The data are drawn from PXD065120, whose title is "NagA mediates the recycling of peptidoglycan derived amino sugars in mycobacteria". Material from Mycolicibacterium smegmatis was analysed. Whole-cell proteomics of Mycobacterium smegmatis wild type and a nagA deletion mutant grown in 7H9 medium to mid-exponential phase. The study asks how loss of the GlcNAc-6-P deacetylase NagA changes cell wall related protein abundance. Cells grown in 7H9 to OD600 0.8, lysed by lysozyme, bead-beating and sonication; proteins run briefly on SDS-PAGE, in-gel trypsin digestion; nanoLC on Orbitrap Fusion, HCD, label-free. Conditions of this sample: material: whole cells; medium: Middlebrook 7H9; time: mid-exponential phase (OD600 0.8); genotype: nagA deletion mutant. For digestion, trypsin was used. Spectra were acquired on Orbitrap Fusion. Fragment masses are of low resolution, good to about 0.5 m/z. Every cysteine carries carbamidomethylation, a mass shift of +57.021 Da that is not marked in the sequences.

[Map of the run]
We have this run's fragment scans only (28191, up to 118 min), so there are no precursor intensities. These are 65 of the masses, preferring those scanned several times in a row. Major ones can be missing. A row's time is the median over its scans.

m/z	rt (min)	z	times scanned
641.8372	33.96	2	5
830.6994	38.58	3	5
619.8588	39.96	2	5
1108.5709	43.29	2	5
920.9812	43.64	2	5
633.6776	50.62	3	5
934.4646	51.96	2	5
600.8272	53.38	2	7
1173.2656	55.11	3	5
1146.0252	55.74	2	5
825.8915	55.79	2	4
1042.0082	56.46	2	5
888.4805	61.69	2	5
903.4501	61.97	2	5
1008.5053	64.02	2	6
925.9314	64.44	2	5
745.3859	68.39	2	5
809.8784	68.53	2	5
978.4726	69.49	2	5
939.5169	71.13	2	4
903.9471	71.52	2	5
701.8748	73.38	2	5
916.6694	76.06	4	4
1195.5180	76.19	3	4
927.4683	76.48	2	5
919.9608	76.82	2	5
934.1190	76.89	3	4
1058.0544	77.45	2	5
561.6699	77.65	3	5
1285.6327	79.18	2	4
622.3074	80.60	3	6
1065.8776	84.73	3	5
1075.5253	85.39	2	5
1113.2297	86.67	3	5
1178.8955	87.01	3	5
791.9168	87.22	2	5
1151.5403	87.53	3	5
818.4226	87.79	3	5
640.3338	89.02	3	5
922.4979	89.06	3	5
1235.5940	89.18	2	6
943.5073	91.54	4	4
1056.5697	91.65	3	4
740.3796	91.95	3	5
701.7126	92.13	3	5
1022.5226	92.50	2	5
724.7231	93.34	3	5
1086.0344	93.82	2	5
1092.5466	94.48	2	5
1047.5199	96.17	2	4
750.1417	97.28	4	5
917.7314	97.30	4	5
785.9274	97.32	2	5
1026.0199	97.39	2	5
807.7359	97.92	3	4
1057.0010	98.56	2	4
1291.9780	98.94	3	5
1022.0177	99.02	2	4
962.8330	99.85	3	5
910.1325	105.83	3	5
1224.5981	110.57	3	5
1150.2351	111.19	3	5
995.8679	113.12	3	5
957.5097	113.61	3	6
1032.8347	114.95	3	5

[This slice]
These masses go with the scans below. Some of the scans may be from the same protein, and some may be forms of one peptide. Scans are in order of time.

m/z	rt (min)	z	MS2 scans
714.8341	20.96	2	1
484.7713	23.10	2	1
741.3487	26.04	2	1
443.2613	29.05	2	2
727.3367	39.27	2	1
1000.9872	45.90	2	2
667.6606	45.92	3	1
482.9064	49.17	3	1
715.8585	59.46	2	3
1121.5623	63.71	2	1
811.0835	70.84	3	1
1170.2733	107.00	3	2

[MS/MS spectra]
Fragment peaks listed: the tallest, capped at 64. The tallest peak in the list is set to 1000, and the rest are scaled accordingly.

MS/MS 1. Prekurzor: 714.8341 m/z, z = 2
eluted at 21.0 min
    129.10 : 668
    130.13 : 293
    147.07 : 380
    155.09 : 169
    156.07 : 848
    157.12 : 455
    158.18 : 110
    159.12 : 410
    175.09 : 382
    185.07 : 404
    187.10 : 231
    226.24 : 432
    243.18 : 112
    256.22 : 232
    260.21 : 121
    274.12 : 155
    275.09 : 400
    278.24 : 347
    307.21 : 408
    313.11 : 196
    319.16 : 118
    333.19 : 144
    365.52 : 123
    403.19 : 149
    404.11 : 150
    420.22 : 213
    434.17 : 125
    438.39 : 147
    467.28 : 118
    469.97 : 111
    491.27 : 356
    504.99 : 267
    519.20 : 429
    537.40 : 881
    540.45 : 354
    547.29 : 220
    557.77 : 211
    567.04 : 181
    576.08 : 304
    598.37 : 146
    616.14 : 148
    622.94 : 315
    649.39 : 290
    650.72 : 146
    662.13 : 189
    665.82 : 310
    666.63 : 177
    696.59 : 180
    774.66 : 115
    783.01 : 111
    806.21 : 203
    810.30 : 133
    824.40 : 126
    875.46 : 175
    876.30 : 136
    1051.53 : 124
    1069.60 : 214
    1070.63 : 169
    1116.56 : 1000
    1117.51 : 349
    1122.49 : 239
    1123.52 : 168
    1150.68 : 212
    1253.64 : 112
Best candidate: SPKPGSPVCPDCK (confidence 99%)
Peak labels:
129.10 y1-H2O+
147.07 y1+
185.07 b2+
307.21 y2+
313.11 b3+
404.11 y3-H2O+
438.39 y7++
467.28 b5+
519.20 y4+
622.94 y11++
875.46 y7+
1116.56 y10+
1117.51 y10+ isotope
1122.49 b11+
1123.52 b11+ isotope

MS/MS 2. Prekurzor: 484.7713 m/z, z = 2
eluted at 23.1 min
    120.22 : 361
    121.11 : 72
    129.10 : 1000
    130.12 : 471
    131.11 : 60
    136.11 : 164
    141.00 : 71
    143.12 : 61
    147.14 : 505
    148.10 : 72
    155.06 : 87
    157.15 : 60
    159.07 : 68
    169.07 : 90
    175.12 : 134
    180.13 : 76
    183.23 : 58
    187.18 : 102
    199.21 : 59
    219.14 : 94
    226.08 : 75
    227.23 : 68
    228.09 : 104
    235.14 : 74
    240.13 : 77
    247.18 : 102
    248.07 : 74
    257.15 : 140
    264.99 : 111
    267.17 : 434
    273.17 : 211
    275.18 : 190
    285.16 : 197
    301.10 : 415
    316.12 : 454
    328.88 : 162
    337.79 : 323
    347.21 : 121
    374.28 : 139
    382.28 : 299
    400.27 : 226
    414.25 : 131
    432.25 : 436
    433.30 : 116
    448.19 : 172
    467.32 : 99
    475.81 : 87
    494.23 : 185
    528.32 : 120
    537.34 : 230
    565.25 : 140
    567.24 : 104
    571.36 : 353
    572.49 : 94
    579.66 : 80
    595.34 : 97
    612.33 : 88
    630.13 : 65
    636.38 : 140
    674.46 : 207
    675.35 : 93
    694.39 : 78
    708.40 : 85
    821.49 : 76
Best candidate: FFHYVKK (confidence 99%)
Peak labels:
129.10 y1-H2O+
136.11 immonium Y
147.14 y1+
257.15 y2-H2O+
267.17 a2+
275.18 y2+
337.79 y5++
374.28 y3+
414.25 b3-H2O+
432.25 b3+
433.30 b3+ isotope
475.81 precursor-H2O++
537.34 y4+
567.24 a4+
595.34 b4+
674.46 y5+
675.35 y5+ isotope
694.39 b5+
821.49 y6+

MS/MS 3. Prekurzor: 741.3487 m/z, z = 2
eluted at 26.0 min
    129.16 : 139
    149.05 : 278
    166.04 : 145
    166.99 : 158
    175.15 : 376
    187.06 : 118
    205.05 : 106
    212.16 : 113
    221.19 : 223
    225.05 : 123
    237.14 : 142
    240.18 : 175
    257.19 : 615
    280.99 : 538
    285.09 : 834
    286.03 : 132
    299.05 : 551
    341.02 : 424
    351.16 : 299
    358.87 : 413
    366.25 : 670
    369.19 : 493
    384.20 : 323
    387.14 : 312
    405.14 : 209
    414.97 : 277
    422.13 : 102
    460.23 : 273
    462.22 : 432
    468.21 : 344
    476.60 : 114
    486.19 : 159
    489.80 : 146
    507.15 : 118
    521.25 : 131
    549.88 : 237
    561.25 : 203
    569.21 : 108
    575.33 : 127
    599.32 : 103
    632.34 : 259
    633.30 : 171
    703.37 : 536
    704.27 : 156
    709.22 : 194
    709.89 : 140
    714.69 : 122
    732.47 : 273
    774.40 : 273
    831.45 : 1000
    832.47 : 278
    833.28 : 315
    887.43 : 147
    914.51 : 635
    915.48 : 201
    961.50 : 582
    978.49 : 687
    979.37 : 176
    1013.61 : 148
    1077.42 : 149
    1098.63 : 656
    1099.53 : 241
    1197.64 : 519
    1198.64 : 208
Best candidate: ESSTVM[Oxidation]GAAAVGTER (confidence 99%)
Peak labels:
175.15 y1+
387.14 b4-H2O+
405.14 b4+ or y3+
462.22 y4+
486.19 b5-H2O+
489.80 y10++
561.25 y5+
632.34 y6+
703.37 y7+
704.27 y7+ isotope
732.47 precursor-H2O++
774.40 y8+
831.45 y9+
832.47 y9+ isotope
978.49 y10+
979.37 y10+ isotope
1077.42 b12+ or y11+

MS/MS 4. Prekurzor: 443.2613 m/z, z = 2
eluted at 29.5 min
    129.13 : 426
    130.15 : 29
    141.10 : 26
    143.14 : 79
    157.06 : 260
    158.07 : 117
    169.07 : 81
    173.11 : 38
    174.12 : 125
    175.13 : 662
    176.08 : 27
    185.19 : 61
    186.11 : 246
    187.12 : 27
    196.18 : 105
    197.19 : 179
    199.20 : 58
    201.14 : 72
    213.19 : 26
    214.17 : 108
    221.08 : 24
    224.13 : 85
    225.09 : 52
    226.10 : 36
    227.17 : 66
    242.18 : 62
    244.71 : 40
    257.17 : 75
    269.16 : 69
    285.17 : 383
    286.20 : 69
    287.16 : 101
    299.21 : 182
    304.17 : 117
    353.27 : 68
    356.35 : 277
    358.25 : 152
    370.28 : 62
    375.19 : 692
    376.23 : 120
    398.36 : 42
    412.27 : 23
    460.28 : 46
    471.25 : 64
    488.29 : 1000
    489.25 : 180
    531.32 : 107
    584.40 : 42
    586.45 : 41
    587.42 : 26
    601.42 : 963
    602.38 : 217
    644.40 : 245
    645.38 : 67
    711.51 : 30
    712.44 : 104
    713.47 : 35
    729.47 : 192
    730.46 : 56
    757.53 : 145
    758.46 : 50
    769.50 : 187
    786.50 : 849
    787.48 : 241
Best candidate: unassigned

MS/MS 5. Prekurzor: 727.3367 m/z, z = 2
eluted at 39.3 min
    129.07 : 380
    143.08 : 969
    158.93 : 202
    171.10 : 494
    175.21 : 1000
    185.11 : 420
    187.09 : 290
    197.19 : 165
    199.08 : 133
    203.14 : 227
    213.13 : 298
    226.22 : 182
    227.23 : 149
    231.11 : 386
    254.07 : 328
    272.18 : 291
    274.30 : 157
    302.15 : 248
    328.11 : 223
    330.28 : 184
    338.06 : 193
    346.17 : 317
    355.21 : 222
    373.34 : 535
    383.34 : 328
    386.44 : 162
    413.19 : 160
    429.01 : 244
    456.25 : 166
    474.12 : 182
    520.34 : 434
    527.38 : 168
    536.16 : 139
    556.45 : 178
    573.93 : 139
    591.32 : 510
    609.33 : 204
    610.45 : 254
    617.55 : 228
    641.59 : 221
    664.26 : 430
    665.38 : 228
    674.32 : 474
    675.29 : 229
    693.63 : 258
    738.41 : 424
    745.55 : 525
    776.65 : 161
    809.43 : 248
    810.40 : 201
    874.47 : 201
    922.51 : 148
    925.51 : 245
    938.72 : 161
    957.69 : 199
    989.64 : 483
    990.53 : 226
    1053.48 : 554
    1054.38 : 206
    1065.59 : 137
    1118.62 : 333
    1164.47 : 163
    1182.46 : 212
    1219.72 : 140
Best candidate: GLTEDEAM[Oxidation]AM[Oxidation]VVR (confidence 99%)
Peak labels:
143.08 a2+
171.10 b2+
175.21 y1+
272.18 b3+
274.30 y2+
355.21 y3-H2O+
373.34 y3+
520.34 y4+
527.38 y9++
591.32 y5+
738.41 y6+
809.43 y7+
1053.48 y9+
1054.38 y9+ isotope
1182.46 y10+

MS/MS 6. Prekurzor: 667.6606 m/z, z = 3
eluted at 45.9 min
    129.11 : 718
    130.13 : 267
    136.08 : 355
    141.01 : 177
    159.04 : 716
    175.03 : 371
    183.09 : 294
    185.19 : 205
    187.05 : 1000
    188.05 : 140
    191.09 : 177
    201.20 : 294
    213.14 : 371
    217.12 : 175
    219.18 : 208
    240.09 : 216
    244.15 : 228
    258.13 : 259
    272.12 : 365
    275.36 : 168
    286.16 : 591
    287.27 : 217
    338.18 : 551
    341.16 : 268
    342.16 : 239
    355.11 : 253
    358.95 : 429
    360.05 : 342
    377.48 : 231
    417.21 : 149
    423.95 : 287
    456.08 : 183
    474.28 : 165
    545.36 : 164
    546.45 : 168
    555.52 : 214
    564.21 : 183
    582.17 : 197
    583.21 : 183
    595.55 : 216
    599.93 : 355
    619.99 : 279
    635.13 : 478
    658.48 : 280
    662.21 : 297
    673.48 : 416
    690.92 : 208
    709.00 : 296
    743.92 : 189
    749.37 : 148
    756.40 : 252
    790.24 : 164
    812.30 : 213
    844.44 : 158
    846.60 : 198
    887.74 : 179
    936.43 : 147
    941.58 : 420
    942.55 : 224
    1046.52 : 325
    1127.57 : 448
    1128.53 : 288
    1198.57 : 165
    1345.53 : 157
Best candidate: GEVLSVAFAGEGQHQDTGAK (confidence 90%)
Peak labels:
129.11 y1-H2O+
159.04 a2+
187.05 b2+
201.20 y2-NH3+
258.13 a3+ or y3-NH3+
275.36 y3+
286.16 b3+
474.28 y5-NH3+
555.52 y11-H2O++
564.21 y11++
599.93 y12++
673.48 y13++
709.00 y14++
756.40 y7+
941.58 y9+
942.55 y9+ isotope
1127.57 y11+
1128.53 y11+ isotope
1198.57 y12+
1345.53 y13+

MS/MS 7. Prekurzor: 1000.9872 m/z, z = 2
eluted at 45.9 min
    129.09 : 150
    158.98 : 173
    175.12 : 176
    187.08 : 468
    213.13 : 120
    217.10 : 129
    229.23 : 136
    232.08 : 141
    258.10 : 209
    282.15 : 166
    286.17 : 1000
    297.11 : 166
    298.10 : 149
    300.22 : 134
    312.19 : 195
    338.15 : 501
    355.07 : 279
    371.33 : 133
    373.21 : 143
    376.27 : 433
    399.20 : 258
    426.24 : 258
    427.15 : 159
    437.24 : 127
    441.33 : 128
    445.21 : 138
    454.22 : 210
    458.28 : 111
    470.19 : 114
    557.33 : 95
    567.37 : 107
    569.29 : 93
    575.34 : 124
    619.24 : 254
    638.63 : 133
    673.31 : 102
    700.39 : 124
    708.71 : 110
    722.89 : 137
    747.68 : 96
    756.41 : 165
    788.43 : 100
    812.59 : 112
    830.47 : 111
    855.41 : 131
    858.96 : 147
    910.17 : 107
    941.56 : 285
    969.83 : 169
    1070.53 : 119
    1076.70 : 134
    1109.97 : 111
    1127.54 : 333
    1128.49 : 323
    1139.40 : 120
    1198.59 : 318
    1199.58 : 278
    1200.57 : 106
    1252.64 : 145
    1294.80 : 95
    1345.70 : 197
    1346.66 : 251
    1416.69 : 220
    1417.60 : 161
Same neutral mass as scan 6, in a different charge state and at about the same time. Recurring here: that scan's b2+, b3+, y7+, y9+, y11+, y12+, y13+ and y13++.
Best candidate: GEVLSVAFAGEGQHQDTGAK (confidence 99%)
Peak labels:
129.09 y1-H2O+
187.08 b2+
258.10 a3+ or y3-NH3+
286.17 b3+
371.33 a4+
376.27 y4+
399.20 b4+
458.28 a5+
557.33 a6+
567.37 b6-H2O+
619.24 y6+
673.31 y13++
756.41 y7+
941.56 y9+
1070.53 y10+
1127.54 y11+
1198.59 y12+
1199.58 y12+ isotope
1345.70 y13+
1416.69 y14+
1417.60 y14+ isotope

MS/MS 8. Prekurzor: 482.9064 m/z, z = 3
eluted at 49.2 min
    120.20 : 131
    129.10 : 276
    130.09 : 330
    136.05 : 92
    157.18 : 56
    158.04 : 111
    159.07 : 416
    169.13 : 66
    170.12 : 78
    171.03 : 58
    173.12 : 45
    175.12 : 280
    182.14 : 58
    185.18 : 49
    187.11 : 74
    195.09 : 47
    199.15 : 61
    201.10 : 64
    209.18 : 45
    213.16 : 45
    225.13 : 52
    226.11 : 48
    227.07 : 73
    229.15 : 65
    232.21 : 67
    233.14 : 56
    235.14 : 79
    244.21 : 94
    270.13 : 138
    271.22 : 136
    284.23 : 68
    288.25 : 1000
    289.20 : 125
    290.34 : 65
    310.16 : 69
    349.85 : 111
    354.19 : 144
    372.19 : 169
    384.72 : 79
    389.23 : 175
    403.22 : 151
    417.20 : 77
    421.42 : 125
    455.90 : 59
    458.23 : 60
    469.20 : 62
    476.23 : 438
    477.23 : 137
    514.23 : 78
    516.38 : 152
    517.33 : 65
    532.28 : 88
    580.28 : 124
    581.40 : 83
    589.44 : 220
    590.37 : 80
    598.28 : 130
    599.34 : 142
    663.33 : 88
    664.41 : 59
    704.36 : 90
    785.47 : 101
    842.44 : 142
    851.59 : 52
Best candidate: KNEPEWM[Oxidation]LDIR (confidence 99%)
Peak labels:
157.18 y1-H2O+
159.07 immonium W
175.12 y1+
225.13 b2-H2O+
235.14 b4++
270.13 y2-H2O+
288.25 y2+
354.19 b3-H2O+
372.19 b3+
403.22 y3+
469.20 b4+
516.38 y4+
517.33 y4+ isotope
580.28 b9++ or b5-H2O+
598.28 b5+
663.33 y5+

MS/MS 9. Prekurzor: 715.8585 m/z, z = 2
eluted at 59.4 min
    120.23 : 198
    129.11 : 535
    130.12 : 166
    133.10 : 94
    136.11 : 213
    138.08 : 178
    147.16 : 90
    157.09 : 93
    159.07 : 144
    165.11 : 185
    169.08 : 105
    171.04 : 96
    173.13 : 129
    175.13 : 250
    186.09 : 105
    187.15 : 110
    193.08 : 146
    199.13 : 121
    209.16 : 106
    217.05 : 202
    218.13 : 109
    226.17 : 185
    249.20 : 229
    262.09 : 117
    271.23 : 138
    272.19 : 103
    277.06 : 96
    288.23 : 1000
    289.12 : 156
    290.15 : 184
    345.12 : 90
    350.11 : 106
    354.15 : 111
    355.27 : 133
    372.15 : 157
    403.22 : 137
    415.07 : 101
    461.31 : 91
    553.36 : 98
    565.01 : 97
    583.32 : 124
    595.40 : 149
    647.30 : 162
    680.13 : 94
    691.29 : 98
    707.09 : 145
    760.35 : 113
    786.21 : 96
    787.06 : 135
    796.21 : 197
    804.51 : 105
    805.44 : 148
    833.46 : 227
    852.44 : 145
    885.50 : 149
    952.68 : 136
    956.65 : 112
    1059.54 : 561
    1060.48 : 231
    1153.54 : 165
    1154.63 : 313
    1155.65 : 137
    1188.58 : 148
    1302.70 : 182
Against scan 8, the neutral mass is about 15.99 Da lighter. Shared peaks include that scan's b3+, y1+, y2+ and y3+. Shifted by that mass: scan 8's y5+ to 647.30.
Best candidate: KNEPEWMLDIR (confidence 99%)
Peak labels:
157.09 y1-H2O+
159.07 immonium W
175.13 y1+
226.17 b2-NH3+
271.23 y2-NH3+
288.23 y2+
354.15 b3-H2O+
355.27 b3-NH3+
372.15 b3+
403.22 y3+
647.30 y5+
707.09 precursor-H2O++
833.46 y6+
1059.54 y8+
1060.48 y8+ isotope
1188.58 y9+
1302.70 y10+

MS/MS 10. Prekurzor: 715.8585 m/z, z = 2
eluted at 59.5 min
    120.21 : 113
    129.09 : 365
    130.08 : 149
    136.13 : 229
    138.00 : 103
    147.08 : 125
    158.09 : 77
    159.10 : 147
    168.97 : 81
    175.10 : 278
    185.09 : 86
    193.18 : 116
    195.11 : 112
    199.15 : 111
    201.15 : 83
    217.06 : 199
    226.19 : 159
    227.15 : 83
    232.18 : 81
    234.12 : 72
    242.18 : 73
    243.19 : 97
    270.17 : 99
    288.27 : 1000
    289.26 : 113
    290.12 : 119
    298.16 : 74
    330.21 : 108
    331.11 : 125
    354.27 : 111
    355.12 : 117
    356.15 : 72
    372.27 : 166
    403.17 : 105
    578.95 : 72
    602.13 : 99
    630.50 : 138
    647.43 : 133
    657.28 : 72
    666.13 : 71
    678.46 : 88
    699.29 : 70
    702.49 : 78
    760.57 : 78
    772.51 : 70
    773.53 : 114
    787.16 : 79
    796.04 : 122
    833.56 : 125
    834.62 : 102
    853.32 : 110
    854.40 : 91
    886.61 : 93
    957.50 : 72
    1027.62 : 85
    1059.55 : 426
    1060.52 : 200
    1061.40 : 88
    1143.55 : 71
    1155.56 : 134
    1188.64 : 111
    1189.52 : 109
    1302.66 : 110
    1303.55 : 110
The same precursor as scan 9 and at about the same time. Shared peaks include scan 9's y1+, y2+, y3+, y5+, y6+, y8+, y9+ and y10+.
Best candidate: KNEPEWMLDIR (confidence 99%)
Peak labels:
158.09 y1-NH3+
159.10 immonium W
175.10 y1+
226.19 b2-NH3+
243.19 b2+
270.17 y2-H2O+
288.27 y2+
354.27 b3-H2O+
372.27 b3+
403.17 y3+
647.43 y5+
833.56 y6+
1059.55 y8+
1060.52 y8+ isotope
1143.55 b9+
1188.64 y9+
1302.66 y10+
1303.55 y10+ isotope

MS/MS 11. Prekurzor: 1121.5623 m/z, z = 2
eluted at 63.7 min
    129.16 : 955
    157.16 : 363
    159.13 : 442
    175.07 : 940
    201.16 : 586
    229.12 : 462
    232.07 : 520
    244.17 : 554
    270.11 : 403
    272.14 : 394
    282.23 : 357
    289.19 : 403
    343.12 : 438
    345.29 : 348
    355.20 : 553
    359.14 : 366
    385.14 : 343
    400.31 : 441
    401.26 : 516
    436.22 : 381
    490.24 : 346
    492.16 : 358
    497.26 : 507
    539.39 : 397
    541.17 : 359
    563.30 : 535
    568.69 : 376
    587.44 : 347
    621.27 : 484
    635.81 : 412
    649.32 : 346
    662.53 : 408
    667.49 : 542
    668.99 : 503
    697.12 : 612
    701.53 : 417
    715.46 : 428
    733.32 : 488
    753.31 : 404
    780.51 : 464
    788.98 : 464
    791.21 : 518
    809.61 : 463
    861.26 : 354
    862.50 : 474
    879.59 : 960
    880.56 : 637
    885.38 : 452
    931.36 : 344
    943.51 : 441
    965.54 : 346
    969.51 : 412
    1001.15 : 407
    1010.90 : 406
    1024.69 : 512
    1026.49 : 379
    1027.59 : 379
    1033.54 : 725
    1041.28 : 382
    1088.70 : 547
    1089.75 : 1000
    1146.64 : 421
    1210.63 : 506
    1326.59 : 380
Best candidate: EVAEGYAAAAVLAM[Oxidation]PDQHLAAK (confidence 90%)
Peak labels:
129.16 y1-H2O+
201.16 a2+
229.12 b2+
272.14 a3+
282.23 b3-H2O+
289.19 y3+
539.39 y5+
649.32 b6+
667.49 y6+
862.50 b9+
879.59 y8+
880.56 y8+ isotope
1026.49 y9+
1210.63 y11+

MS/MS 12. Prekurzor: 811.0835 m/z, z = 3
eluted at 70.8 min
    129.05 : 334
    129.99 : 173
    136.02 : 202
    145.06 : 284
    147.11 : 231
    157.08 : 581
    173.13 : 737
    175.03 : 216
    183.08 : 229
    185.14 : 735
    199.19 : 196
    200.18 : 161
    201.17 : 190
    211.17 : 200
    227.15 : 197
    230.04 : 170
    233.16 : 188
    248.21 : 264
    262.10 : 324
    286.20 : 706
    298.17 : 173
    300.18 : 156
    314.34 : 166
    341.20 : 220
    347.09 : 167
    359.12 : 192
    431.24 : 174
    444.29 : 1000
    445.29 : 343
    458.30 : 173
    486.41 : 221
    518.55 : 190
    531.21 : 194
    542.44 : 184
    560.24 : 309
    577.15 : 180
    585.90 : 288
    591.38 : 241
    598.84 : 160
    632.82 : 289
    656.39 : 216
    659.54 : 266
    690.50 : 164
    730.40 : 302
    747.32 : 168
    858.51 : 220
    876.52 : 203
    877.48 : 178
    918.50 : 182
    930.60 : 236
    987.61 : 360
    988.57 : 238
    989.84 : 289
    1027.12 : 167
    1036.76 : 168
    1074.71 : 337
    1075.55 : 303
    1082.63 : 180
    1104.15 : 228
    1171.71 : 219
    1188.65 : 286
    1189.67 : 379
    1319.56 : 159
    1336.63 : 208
Best candidate: IAESAVM[Oxidation]GTHVVALCGEVFPVTK (confidence 99%)
Peak labels:
129.05 y1-H2O+
147.11 y1+
157.08 a2+
185.14 b2+
248.21 y2+
286.20 a3+
347.09 y3+
444.29 y4+
445.29 y4+ isotope
591.38 y5+
632.82 b13-H2O++
690.50 y6+
858.51 y8-H2O+ or b9-H2O+
876.52 y8+

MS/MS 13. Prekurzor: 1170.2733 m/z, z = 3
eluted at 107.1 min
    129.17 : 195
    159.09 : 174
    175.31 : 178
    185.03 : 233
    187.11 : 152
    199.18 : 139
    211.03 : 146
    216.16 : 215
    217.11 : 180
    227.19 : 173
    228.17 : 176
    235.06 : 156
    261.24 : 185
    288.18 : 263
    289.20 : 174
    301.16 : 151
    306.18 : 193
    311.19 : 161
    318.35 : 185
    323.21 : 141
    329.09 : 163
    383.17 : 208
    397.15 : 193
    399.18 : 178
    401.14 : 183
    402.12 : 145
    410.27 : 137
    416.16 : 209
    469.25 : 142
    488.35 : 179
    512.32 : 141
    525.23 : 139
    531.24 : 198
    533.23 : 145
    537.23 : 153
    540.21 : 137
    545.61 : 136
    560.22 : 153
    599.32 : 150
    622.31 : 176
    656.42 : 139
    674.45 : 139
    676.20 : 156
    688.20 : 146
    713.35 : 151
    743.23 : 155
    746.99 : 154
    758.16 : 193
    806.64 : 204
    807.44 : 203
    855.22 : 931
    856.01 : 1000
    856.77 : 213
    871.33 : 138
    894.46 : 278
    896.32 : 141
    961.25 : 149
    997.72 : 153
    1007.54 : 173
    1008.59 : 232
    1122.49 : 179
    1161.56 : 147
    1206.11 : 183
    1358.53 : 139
Best candidate: FSALNTAVWSGGSFIYVPPGVHVDIPLQAYFR (confidence 90%)
Peak labels:
159.09 immonium W
175.31 y1+
235.06 b2+
288.18 b3-H2O+
306.18 b3+
399.18 y6++
401.14 b4-H2O+
533.23 b5+
758.16 y13++
806.64 y14++
855.22 y15++
894.46 y7+
1007.54 y8+
1122.49 y9+
1358.53 y11+

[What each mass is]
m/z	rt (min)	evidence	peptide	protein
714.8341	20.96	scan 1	SPKPGSPVCPDCK	DUF3039 domain-containing protein (I7G9C9)
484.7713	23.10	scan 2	FFHYVKK	DUF3039 domain-containing protein (I7G9C9)
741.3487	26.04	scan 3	ESSTVM[Oxidation]GAAAVGTER	5,10-methylenetetrahydromethanopterin reductase (A0QV58)
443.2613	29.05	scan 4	not assigned	-
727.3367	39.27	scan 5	GLTEDEAM[Oxidation]AM[Oxidation]VVR	sufB
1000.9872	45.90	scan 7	GEVLSVAFAGEGQHQDTGAK	sufB
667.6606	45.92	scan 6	GEVLSVAFAGEGQHQDTGAK	sufB
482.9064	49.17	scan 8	KNEPEWM[Oxidation]LDIR	sufB
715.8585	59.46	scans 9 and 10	KNEPEWMLDIR	sufB
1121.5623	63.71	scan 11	EVAEGYAAAAVLAM[Oxidation]PDQHLAAK	gpsA
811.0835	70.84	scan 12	IAESAVM[Oxidation]GTHVVALCGEVFPVTK	DUF3039 domain-containing protein (I7G9C9)
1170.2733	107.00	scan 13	FSALNTAVWSGGSFIYVPPGVHVDIPLQAYFR	sufB

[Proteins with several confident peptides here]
- Scans 1, 2 and 12: 3 peptides of DUF3039 domain-containing protein (MSMEI_2686, I7G9C9). These scans cover residues 28-34 and 37-72 of its 80 residues.
- Scans 5, 6, 7, 8, 9, 10 and 13: 4 peptides of FeS assembly protein SufB (sufB, A0QWZ9). These scans cover residues 52-62, 184-215, 323-342 and 434-446 of its 477 residues.